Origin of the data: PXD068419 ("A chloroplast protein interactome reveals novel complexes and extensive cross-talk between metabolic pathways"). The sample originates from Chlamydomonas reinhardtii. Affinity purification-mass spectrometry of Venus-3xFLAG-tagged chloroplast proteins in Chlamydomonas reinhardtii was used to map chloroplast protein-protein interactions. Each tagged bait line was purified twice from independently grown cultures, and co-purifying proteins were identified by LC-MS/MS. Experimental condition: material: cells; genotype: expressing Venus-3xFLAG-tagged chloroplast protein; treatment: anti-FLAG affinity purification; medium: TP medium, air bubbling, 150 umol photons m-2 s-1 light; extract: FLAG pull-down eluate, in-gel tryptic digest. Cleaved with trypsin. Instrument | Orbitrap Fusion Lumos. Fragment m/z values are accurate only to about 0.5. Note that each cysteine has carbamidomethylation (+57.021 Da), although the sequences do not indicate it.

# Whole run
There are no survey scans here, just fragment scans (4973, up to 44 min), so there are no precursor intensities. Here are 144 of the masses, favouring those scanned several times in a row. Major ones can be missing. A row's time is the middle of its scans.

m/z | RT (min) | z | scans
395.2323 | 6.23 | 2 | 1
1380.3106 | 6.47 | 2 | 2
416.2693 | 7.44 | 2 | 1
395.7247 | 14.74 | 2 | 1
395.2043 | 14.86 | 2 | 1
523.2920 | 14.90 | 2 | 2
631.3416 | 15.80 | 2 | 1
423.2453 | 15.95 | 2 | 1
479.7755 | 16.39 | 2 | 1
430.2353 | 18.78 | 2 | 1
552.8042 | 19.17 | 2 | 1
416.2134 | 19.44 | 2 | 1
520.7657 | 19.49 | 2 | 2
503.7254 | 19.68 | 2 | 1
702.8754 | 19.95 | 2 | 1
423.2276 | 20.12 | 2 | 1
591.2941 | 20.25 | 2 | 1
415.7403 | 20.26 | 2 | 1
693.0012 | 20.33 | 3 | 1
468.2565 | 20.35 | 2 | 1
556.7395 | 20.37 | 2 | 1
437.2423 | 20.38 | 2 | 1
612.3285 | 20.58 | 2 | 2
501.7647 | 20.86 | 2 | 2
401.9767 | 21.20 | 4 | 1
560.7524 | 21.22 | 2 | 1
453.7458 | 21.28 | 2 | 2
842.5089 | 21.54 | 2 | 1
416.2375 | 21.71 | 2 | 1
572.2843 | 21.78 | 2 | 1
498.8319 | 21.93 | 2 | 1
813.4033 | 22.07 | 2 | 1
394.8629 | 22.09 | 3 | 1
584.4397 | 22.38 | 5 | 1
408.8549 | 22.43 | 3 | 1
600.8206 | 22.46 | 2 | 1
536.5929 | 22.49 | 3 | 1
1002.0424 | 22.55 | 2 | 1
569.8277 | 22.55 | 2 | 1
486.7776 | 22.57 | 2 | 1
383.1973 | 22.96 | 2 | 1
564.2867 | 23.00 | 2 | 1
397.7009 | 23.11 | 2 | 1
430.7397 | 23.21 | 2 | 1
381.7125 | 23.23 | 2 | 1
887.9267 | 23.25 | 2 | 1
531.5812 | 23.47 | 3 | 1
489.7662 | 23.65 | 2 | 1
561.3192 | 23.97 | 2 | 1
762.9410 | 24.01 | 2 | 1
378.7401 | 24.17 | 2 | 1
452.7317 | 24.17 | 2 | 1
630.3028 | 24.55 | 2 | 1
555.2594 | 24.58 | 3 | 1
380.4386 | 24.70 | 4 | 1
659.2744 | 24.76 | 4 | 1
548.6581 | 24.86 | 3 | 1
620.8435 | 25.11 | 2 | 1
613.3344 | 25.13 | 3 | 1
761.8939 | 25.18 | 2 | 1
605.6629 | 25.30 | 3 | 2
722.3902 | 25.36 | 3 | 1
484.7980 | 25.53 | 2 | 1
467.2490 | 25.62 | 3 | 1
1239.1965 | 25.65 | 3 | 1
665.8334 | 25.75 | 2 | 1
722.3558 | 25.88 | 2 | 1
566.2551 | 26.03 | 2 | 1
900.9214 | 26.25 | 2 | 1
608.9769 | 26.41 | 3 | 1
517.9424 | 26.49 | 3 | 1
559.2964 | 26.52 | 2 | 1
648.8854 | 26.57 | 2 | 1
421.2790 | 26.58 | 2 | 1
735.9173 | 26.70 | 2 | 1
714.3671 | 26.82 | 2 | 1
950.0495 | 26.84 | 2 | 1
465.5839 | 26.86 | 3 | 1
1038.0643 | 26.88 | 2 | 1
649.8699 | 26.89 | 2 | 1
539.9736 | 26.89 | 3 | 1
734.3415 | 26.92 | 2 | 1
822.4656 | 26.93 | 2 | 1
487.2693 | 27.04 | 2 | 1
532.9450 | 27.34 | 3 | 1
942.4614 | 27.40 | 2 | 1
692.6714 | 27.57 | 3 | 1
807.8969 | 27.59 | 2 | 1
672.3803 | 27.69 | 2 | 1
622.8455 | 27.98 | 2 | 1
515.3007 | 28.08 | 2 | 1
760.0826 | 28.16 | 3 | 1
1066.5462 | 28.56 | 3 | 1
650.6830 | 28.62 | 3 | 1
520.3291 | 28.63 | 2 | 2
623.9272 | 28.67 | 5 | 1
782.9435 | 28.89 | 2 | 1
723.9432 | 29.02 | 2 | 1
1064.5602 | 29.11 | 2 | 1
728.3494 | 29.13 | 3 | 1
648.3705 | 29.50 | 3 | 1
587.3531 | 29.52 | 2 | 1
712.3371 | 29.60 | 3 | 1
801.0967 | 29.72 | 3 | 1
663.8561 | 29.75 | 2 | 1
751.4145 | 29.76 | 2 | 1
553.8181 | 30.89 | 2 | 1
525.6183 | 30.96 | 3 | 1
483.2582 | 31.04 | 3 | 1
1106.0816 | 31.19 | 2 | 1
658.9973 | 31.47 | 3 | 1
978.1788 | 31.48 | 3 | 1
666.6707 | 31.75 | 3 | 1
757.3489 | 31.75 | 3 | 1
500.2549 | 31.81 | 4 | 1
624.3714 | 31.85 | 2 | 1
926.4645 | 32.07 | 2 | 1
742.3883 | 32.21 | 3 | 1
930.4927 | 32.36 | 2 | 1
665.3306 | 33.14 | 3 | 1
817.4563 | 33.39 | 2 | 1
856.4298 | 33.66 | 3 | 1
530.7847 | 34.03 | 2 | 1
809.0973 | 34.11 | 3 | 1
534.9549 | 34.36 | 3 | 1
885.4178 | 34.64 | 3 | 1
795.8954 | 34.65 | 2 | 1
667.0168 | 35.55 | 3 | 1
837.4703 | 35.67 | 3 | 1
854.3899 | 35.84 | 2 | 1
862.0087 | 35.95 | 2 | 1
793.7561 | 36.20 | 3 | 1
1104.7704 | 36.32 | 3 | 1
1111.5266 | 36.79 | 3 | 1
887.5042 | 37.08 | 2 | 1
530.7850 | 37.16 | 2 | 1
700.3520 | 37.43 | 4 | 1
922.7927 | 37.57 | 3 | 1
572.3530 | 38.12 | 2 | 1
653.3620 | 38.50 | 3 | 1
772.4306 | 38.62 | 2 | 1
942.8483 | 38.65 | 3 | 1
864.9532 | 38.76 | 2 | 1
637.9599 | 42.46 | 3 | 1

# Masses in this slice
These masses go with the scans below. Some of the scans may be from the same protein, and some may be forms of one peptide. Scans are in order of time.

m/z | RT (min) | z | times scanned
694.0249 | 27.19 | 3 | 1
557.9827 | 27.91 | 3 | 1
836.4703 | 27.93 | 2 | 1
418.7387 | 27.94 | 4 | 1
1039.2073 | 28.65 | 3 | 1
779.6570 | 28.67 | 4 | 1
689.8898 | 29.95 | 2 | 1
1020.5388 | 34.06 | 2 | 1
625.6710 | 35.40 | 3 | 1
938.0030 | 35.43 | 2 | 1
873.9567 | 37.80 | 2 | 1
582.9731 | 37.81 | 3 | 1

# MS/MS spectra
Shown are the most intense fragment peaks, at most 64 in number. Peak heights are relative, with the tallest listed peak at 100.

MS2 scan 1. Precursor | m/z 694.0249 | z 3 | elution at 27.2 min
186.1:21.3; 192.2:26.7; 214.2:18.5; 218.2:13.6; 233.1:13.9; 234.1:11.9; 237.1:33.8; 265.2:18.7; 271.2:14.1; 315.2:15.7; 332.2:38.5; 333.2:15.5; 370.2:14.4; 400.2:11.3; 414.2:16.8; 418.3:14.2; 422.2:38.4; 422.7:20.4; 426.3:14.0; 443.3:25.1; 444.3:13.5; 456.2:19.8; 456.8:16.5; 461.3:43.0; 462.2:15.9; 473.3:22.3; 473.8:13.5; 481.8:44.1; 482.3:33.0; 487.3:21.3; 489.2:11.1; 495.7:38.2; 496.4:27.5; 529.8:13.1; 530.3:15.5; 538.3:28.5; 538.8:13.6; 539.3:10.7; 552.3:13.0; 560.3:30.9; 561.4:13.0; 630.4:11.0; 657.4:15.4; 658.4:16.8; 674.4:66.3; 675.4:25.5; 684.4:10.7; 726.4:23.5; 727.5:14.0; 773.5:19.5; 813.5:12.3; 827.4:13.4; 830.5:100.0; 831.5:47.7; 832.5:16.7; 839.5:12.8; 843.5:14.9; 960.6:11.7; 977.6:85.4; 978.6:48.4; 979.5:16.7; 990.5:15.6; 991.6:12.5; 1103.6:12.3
Putative peptide: YTKQHANFLFGVNVENAK, almost certain, 99%
From: Small ribosomal subunit protein uS3c (rps3, Q08365)
Explained peaks: 830.5: y_8, 977.6: y_9, 674.4: y_6, 978.6: y_9 iso1, 831.5: y_8 iso1, 461.3: y_4, 332.2: y_3, 422.2: b_7^2, 495.7: b_8^2, 237.1: a_2, 560.3: y_5, 675.4: y_6 iso1, 443.3: y_4-H2O, 773.5: y_7, 265.2: b_2, 658.4: b_5, 462.2: y_4 iso1, 315.2: y_3-NH3, 990.5: b_8, 657.4: y_6-NH3, 843.5: b_7, 218.2: y_2, 561.4: y_5 iso1, 552.3: b_9^2, 991.6: b_8 iso1, 1103.6: b_9, 813.5: y_8-NH3, 489.2: y_9^2, 630.4: a_5

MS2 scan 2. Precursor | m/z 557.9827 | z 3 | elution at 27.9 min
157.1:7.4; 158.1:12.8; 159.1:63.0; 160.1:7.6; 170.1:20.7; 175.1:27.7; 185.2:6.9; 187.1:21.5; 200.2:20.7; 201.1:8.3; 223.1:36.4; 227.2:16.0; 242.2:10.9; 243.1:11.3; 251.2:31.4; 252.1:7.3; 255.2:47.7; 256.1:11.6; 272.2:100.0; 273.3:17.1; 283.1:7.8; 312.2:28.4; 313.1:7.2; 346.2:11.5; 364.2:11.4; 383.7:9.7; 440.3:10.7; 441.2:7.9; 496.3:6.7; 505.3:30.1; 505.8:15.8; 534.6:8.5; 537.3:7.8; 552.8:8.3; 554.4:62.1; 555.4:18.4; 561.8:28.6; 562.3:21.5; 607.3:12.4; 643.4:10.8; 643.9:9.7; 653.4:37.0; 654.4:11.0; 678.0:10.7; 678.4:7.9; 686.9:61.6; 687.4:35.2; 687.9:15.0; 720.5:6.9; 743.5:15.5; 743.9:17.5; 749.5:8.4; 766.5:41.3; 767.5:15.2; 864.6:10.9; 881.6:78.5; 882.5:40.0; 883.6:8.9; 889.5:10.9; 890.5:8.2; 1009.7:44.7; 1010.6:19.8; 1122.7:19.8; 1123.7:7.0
Putative peptide: WISYLKDLVNKHR, almost certain, 99%
From: Small ribosomal subunit protein uS3c (rps3, Q08365)
Explained peaks: 272.2: a_2, 881.6: y_7, 159.1: imm. W, 554.4: y_4, 686.9: y_11^2, 1009.7: y_8, 766.5: y_6, 882.5: y_7 iso1, 653.4: y_5, 505.3: y_8^2, 561.8: y_9^2, 312.2: y_2, 175.1: y_1, 1010.6: y_8 iso1, 1122.7: y_9, 555.4: y_4 iso1, 743.9: y_12^2, 767.5: y_6 iso1, 158.1: y_1-NH3, 654.4: y_5 iso1, 864.6: y_7-NH3, 889.5: b_7-NH3, 643.4: y_10^2, 678.0: y_11-H2O^2, 440.3: y_3, 383.7: y_6^2, 749.5: b_12^2, 537.3: y_4-NH3, 1123.7: y_9 iso1

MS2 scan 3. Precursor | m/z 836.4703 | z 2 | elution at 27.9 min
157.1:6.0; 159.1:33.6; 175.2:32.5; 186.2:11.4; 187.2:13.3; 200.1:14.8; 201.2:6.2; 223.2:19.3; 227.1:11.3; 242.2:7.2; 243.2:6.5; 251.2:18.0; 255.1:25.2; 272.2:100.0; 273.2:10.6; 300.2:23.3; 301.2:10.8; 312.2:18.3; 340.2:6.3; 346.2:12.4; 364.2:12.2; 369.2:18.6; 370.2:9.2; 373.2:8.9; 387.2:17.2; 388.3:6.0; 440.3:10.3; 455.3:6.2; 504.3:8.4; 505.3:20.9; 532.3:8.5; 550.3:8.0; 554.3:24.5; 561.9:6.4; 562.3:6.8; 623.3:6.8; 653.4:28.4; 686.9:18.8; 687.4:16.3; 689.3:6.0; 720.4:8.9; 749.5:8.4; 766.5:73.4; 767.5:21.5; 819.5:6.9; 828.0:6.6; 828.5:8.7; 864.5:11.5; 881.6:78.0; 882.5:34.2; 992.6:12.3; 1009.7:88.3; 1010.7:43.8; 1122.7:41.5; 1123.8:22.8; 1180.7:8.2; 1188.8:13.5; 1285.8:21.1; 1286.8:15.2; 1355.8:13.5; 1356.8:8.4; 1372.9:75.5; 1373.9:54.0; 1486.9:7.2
The same neutral mass as scan 2, at another charge and at about the same time. Recurring here: that scan's y_5, y_6, y_7, y_8, y_8^2, y_9, y_9^2 and y_11^2.
Putative peptide: WISYLKDLVNKHR, almost certain, 99%
From: Small ribosomal subunit protein uS3c (rps3, Q08365)
Explained peaks: 272.2: a_2, 1009.7: y_8, 881.6: y_7, 1372.9: y_11, 766.5: y_6, 1373.9: y_11 iso1, 1010.7: y_8 iso1, 1122.7: y_9, 882.5: y_7 iso1, 175.2: y_1, 653.4: y_5, 554.3: y_4, 300.2: b_2, 1123.8: y_9 iso1, 767.5: y_6 iso1, 1285.8: y_10, 505.3: y_8^2, 686.9: y_11^2, 369.2: b_3-H2O, 312.2: y_2, 387.2: b_3, 1286.8: y_10 iso1, 1355.8: y_11-NH3, 992.6: y_8-NH3, 864.5: y_7-NH3, 440.3: y_3, 532.3: b_4-H2O, 749.5: y_6-NH3 or b_12^2, 1356.8: y_11-NH3 iso1, 550.3: b_4, 561.9: y_9^2, 388.3: b_3 iso1, 157.1: y_1-H2O

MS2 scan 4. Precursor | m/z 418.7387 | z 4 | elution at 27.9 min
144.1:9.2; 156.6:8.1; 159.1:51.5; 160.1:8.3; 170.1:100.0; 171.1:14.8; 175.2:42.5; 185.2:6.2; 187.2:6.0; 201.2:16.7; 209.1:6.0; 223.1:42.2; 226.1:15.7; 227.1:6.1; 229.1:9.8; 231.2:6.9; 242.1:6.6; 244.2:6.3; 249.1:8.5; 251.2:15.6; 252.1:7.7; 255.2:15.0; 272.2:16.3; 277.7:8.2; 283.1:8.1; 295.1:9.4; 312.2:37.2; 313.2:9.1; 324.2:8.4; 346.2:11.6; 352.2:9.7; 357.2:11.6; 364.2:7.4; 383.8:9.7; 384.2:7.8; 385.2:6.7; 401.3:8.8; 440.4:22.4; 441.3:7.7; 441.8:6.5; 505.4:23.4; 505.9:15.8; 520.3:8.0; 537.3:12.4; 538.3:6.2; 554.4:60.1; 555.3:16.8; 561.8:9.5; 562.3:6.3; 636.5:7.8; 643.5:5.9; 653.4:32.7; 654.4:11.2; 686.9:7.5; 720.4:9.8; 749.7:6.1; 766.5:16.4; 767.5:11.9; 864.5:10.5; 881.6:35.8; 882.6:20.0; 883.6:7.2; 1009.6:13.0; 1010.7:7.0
Same neutral mass as scan 3, at another charge and at about the same time. Recurring here: scan 3's y_4, y_5, y_6, y_7, y_8, y_8^2, y_9^2 and y_11^2.
Putative peptide: WISYLKDLVNKHR, almost certain, 99%
From: Small ribosomal subunit protein uS3c (rps3, Q08365)
Explained peaks: 554.4: y_4, 159.1: imm. W, 175.2: y_1, 312.2: y_2, 881.6: y_7, 653.4: y_5, 505.4: y_8^2, 440.4: y_3, 882.6: y_7 iso1, 555.3: y_4 iso1, 766.5: y_6, 272.2: a_2, 1009.6: y_8, 537.3: y_4-NH3, 654.4: y_5 iso1, 864.5: y_7-NH3, 383.8: y_6^2, 561.8: y_9^2, 277.7: y_4^2, 156.6: y_2^2, 636.5: y_5-NH3, 686.9: y_11^2, 1010.7: y_8 iso1, 749.7: b_12^2, 643.5: y_10^2

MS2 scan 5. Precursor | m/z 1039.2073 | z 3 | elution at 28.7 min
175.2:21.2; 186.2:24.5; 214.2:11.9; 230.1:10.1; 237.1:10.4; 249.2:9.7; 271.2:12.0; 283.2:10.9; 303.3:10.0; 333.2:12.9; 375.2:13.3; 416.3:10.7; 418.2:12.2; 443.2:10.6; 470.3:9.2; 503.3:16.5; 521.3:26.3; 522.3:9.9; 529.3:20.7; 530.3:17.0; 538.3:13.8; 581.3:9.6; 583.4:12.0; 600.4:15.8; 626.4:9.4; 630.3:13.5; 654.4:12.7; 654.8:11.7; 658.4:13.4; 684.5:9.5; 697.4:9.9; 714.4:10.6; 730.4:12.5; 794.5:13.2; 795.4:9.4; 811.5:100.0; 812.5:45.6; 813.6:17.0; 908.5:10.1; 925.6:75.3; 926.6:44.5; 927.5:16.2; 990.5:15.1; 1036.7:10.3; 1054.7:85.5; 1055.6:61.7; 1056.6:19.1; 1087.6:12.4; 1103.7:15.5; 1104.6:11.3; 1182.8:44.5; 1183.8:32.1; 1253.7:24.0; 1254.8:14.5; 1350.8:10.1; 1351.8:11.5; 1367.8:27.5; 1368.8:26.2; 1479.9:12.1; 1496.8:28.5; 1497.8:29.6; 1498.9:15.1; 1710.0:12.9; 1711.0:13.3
Compared with scan 1, the neutral mass is about 1035.55 Da heavier. Recurring here: that scan's b_5, b_8 and b_9. Shifted by that mass: scan 1's y_2 to 1253.7 (y_11 here), y_3 to 1367.8 (y_12 here), y_4 to 1496.8 (y_13 here), y_6 to 1710.0 (y_15 here).
Putative peptide: YTKQHANFLFGVNVENAKENPNALLQR, almost certain, 99%
From: Small ribosomal subunit protein uS3c (rps3, Q08365)
Explained peaks: 811.5: y_7, 1054.7: y_9, 925.6: y_8, 1055.6: y_9 iso1, 812.5: y_7 iso1, 1182.8: y_10, 926.6: y_8 iso1, 1183.8: y_10 iso1, 1497.8: y_13 iso1, 1496.8: y_13, 1367.8: y_12, 521.3: b_4, 1368.8: y_12 iso1, 1253.7: y_11, 175.2: y_1, 529.3: y_4, 503.3: b_4-H2O, 600.4: y_5, 1103.7: b_9, 990.5: b_8, 1254.8: y_11 iso1, 658.4: b_5, 1711.0: y_15 iso1, 375.2: b_3-H2O, 794.5: y_7-NH3, 1710.0: y_15, 654.4: b_11^2, 583.4: y_5-NH3, 1104.6: b_9 iso1, 416.3: y_3, 714.4: y_6, 237.1: a_2, 1036.7: y_9-H2O, 908.5: y_8-NH3 or y_24^3, 1350.8: b_24^2 or y_12-NH3, 303.3: y_2, 697.4: y_6-NH3, 522.3: b_4 iso1, 684.5: y_12^2

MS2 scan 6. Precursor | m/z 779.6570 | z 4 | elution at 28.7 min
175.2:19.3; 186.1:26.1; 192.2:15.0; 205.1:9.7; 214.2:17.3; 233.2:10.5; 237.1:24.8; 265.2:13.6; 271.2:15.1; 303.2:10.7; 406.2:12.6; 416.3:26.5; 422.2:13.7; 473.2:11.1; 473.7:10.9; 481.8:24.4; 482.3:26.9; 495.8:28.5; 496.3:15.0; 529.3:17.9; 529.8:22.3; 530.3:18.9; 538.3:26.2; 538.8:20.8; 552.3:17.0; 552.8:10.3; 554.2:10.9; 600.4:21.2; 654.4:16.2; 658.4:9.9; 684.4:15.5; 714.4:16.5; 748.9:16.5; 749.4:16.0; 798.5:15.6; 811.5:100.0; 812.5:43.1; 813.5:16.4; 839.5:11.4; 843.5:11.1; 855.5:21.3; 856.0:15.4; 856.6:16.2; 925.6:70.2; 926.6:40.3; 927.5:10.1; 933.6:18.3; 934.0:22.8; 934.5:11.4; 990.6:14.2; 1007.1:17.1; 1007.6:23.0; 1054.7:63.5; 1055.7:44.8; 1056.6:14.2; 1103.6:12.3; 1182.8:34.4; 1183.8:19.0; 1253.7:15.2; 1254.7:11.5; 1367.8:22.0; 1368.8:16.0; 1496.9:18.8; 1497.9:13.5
Same neutral mass as scan 5, in a different charge state and at about the same time. The peaks in common include that scan's y_6, y_7, y_8, y_9, y_10, y_11, y_12 and y_13.
Putative peptide: YTKQHANFLFGVNVENAKENPNALLQR, almost certain, 99%
From: Small ribosomal subunit protein uS3c (rps3, Q08365)
Explained peaks: 811.5: y_7, 925.6: y_8, 1054.7: y_9, 1055.7: y_9 iso1, 812.5: y_7 iso1, 926.6: y_8 iso1, 1182.8: y_10, 495.8: b_8^2, 416.3: y_3, 237.1: a_2, 934.0: y_17^2, 1367.8: y_12, 855.5: y_15^2, 600.4: y_5, 175.2: y_1, 1183.8: y_10 iso1, 1496.9: y_13, 529.3: y_4, 1007.1: y_18^2, 714.4: y_6, 748.9: y_13^2, 654.4: b_11^2, 1368.8: y_12 iso1, 798.5: y_14^2, 1253.7: y_11, 990.6: b_8, 422.2: b_7^2, 265.2: b_2, 1497.9: y_13 iso1, 1103.6: b_9, 1254.7: y_11 iso1, 843.5: b_7, 303.2: y_2, 658.4: b_5

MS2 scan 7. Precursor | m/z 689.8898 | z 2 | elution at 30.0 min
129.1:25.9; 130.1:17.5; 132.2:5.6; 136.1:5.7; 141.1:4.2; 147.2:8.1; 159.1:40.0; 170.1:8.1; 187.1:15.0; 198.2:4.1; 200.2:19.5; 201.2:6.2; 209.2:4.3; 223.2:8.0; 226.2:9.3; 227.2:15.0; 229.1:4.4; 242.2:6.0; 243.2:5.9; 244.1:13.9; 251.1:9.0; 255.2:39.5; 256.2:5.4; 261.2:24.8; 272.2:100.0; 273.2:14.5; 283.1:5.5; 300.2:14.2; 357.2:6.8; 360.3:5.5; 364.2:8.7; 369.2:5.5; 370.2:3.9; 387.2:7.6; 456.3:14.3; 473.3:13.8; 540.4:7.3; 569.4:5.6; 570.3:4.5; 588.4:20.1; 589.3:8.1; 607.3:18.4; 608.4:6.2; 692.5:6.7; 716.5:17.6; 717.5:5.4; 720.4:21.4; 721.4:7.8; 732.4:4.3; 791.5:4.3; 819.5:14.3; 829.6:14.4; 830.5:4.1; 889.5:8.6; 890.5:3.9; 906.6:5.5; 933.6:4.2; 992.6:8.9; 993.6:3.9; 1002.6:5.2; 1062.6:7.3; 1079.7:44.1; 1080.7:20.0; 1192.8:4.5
Relative to scan 4, this peptide measures about 293.16 Da lighter. Moved by the same mass: scan 4's y_3 to 147.2 (y_1 here), y_4 to 261.2 (y_2 here), y_5 to 360.3 (y_3 here), y_6 to 473.3 (y_4 here), y_7 to 588.4 (y_5 here).
Putative peptide: WISYLKDLVNK, almost certain, 99%
From: Small ribosomal subunit protein uS3c (rps3, Q08365)
Explained peaks: 272.2: a_2, 1079.7: y_9, 129.1: y_1-H2O, 261.2: y_2, 588.4: y_5, 1080.7: y_9 iso1, 716.5: y_6, 829.6: y_7, 456.3: y_4-NH3, 300.2: b_2, 244.1: y_2-NH3, 473.3: y_4, 992.6: y_8, 889.5: b_7-NH3, 147.2: y_1, 589.3: y_5 iso1, 387.2: b_3, 540.4: y_9^2, 1062.6: y_9-NH3, 136.1: imm. Y, 906.6: b_7, 369.2: b_3-H2O, 360.3: y_3, 717.5: y_6 iso1, 1002.6: b_8-NH3, 1192.8: y_10, 791.5: b_6, 830.5: y_7 iso1, 890.5: b_7-NH3 iso1, 993.6: y_8 iso1

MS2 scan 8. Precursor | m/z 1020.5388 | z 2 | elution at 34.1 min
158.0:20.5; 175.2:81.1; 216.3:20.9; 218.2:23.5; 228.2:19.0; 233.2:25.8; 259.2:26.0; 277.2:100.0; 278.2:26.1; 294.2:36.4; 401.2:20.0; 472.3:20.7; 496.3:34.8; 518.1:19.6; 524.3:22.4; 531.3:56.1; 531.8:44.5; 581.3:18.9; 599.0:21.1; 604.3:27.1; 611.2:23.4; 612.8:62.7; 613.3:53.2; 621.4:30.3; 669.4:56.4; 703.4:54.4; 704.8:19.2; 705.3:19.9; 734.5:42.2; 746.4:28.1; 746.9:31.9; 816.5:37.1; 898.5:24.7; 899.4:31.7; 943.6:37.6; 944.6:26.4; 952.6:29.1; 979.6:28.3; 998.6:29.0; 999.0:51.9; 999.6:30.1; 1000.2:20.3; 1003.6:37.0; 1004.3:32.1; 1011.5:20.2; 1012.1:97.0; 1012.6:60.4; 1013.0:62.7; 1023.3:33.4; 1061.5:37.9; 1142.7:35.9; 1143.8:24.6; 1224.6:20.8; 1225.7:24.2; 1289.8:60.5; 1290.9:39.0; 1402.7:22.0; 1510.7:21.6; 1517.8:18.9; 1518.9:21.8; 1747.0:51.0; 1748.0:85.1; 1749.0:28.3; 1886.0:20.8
Putative peptide: HRTENIFYYLATIATAR, almost certain, 99%
From: Small ribosomal subunit protein uS3c (rps3, Q08365)
Explained peaks: 277.2: b_2-NH3, 175.2: y_1, 612.8: b_9^2, 1289.8: y_11, 669.4: b_10^2, 531.3: y_5, 703.4: y_7, 1747.0: y_15, 734.5: b_6-NH3, 1290.9: y_11 iso1, 1061.5: b_8, 816.5: y_8, 294.2: b_2, 1142.7: y_10, 496.3: a_4, 621.4: b_5-NH3, 979.6: y_9, 898.5: b_7, 1143.8: y_10 iso1, 524.3: b_4, 1402.7: y_12, 1886.0: y_16-NH3, 1224.6: b_9, 1011.5: precursor-H2O^2, 401.2: y_4-NH3, 704.8: b_11^2, 228.2: y_2-H2O

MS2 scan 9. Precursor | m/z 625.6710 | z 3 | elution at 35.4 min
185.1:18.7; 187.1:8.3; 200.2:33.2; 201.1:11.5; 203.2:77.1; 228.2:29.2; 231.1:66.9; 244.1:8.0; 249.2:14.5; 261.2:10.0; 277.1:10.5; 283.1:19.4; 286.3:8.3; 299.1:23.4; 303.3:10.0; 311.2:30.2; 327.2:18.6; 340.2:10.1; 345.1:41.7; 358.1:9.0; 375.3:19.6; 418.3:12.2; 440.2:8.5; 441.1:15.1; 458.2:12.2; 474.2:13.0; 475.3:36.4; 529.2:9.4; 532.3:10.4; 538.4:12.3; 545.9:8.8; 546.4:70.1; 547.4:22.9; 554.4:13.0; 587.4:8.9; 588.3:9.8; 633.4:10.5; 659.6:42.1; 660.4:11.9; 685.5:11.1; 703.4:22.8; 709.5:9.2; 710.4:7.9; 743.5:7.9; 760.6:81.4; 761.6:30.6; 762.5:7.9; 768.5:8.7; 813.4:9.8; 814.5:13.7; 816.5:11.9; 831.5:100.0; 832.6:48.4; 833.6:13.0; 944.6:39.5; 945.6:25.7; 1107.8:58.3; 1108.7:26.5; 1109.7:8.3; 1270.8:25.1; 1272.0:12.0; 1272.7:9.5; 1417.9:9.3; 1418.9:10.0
Putative peptide: TENIFYYLATIATARK, almost certain, 99%
From: Small ribosomal subunit protein uS3c (rps3, Q08365)
Explained peaks: 831.5: y_8, 760.6: y_7, 203.2: a_2, 546.4: y_5, 231.1: b_2, 1107.8: y_10, 832.6: y_8 iso1, 659.6: y_6, 345.1: b_3, 944.6: y_9, 475.3: y_4, 761.6: y_7 iso1, 1108.7: y_10 iso1, 945.6: y_9 iso1, 1270.8: y_11, 547.4: y_5 iso1, 327.2: b_3-H2O, 554.4: y_10^2, 458.2: b_4, 660.4: y_6 iso1, 1418.9: y_12 iso1, 303.3: y_2, 588.3: b_5-NH3, 1417.9: y_12, 709.5: y_12^2, 587.4: b_5-H2O, 768.5: b_6, 440.2: b_4-H2O, 286.3: y_2-NH3, 743.5: y_7-NH3

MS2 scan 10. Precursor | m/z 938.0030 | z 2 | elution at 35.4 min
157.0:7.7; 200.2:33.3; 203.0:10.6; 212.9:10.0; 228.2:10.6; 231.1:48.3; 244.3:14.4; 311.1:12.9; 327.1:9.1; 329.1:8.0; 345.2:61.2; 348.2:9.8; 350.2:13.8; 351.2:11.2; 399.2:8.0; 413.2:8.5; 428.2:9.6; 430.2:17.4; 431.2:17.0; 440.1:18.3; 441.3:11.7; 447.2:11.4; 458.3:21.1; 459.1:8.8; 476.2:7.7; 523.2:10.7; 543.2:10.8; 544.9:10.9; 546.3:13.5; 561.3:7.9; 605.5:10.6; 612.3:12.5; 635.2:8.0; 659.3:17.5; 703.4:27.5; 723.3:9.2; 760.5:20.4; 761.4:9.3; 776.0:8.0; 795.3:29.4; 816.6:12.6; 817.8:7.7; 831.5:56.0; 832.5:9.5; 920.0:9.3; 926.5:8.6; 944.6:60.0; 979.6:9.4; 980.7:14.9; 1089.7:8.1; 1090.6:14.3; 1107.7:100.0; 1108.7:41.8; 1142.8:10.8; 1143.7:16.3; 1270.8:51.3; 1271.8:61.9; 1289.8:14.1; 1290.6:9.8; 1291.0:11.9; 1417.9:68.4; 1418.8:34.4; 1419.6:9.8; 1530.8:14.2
Same neutral mass as scan 9, at another charge and at about the same time. Shared peaks include scan 9's y_5, y_6, y_7, y_8, y_9, y_10, y_11 and y_12.
Putative peptide: TENIFYYLATIATARK, almost certain, 99%
From: Small ribosomal subunit protein uS3c (rps3, Q08365)
Explained peaks: 1107.7: y_10, 1417.9: y_12, 345.2: b_3, 944.6: y_9, 831.5: y_8, 1270.8: y_11, 231.1: b_2, 1108.7: y_10 iso1, 1418.8: y_12 iso1, 458.3: b_4, 760.5: y_7, 659.3: y_6, 1090.6: y_10-NH3, 1530.8: y_13, 546.3: y_5, 203.0: a_2, 832.5: y_8 iso1, 761.4: y_7 iso1, 327.1: b_3-H2O, 1089.7: y_10-H2O

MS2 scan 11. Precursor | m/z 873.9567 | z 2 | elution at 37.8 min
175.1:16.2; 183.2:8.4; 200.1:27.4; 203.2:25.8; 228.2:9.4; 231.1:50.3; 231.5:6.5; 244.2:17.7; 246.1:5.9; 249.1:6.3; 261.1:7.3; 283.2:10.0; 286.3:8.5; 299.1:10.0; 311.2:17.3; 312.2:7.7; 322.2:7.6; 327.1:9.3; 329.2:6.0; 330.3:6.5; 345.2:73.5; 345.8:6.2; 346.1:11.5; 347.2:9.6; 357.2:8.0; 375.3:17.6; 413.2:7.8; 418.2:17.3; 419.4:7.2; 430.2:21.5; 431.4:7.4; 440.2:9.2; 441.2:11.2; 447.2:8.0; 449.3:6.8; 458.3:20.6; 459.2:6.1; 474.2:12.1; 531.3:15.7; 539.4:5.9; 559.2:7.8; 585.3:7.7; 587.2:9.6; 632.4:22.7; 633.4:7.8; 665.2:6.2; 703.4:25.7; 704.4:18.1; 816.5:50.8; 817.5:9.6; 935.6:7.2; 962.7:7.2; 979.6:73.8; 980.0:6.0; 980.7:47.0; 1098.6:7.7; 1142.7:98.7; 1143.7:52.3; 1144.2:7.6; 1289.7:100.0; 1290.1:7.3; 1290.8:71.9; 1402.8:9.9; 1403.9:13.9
Relative to scan 9, this peptide measures about 128.09 Da lighter. The peaks in common include that scan's b_2, b_3 and b_4. Moved by the same mass: scan 9's y_2 to 175.1 (y_1 here), y_4 to 347.2 (y_3 here), y_5 to 418.2 (y_4 here), y_6 to 531.3 (y_5 here), y_7 to 632.4 (y_6 here).
Putative peptide: TENIFYYLATIATAR, almost certain, 99%
From: Small ribosomal subunit protein uS3c (rps3, Q08365)
Explained peaks: 1289.7: y_11, 1142.7: y_10, 979.6: y_9, 345.2: b_3, 1143.7: y_10 iso1, 816.5: y_8, 231.1: b_2, 203.2: a_2, 703.4: y_7, 632.4: y_6, 430.2: a_4, 458.3: b_4, 418.2: y_4, 175.1: y_1, 531.3: y_5, 441.2: b_4-NH3, 1402.8: y_12, 817.5: y_8 iso1, 587.2: b_5-H2O, 347.2: y_3, 228.2: y_2-H2O, 327.1: b_3-H2O, 440.2: b_4-H2O, 633.4: y_6 iso1, 1098.6: b_9-NH3, 330.3: y_3-NH3, 459.2: b_4 iso1, 329.2: y_3-H2O, 246.1: y_2

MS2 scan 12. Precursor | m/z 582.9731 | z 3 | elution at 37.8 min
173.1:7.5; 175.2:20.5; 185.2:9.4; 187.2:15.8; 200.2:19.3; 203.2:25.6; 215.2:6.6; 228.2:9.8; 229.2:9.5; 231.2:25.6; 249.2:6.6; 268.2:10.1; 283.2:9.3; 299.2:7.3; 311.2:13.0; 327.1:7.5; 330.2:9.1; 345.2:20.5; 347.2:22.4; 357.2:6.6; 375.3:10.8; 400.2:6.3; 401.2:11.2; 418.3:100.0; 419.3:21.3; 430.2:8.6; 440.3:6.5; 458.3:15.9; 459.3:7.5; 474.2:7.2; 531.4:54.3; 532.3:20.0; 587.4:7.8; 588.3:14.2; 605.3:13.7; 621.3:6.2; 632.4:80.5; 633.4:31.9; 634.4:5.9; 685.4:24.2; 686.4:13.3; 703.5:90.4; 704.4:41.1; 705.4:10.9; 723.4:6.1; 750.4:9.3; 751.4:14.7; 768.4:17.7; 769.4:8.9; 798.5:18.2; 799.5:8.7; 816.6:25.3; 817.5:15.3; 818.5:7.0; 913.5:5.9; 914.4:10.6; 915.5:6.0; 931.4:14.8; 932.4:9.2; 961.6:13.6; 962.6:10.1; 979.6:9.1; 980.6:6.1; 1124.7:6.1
The same neutral mass as scan 11, in a different charge state and at about the same time. Shared peaks include scan 11's y_1, y_3, y_4, y_5, y_6, y_7, y_8 and y_9.
Putative peptide: TENIFYYLATIATAR, almost certain, 99%
From: Small ribosomal subunit protein uS3c (rps3, Q08365)
Explained peaks: 418.3: y_4, 703.5: y_7, 632.4: y_6, 531.4: y_5, 704.4: y_7 iso1, 633.4: y_6 iso1, 231.2: b_2, 203.2: a_2, 816.6: y_8, 685.4: y_7-H2O, 347.2: y_3, 419.3: y_4 iso1, 175.2: y_1, 345.2: b_3, 532.3: y_5 iso1, 798.5: y_8-H2O, 768.4: b_6, 458.3: b_4, 817.5: y_8 iso1, 931.4: b_7, 751.4: b_13^2 or b_6-NH3, 588.3: b_5-NH3, 605.3: b_5, 961.6: y_9-H2O, 686.4: y_7-H2O iso1, 401.2: y_4-NH3, 914.4: b_7-NH3, 962.6: y_9-H2O iso1, 228.2: y_2-H2O, 750.4: b_6-H2O, 932.4: b_7 iso1, 330.2: y_3-NH3, 979.6: y_9, 769.4: b_6 iso1, 799.5: y_8-H2O iso1, 587.4: b_5-H2O, 173.1: b_3^2, 327.1: b_3-H2O, 440.3: b_4-H2O, 980.6: y_9 iso1, 1124.7: y_10-H2O, 915.5: b_7-NH3 iso1, 913.5: b_7-H2O

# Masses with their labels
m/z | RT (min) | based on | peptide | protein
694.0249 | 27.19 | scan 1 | YTKQHANFLFGVNVENAK | rps3
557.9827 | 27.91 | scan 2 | WISYLKDLVNKHR | rps3
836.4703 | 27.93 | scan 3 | WISYLKDLVNKHR | rps3
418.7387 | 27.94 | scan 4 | WISYLKDLVNKHR | rps3
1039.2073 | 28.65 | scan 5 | YTKQHANFLFGVNVENAKENPNALLQR | rps3
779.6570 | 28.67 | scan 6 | YTKQHANFLFGVNVENAKENPNALLQR | rps3
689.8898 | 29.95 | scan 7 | WISYLKDLVNK | rps3
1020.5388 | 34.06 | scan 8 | HRTENIFYYLATIATAR | rps3
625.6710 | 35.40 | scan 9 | TENIFYYLATIATARK | rps3
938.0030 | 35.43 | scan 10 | TENIFYYLATIATARK | rps3
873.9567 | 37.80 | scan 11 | TENIFYYLATIATAR | rps3
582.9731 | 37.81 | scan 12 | TENIFYYLATIATAR | rps3

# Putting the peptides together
- Scans 1, 2, 3, 4, 5, 6, 7, 8, 9, 10, 11 and 12: 7 peptides of Small ribosomal subunit protein uS3c (rps3, Q08365). These scans cover residues 482-510 and 518-544 of its 712 residues.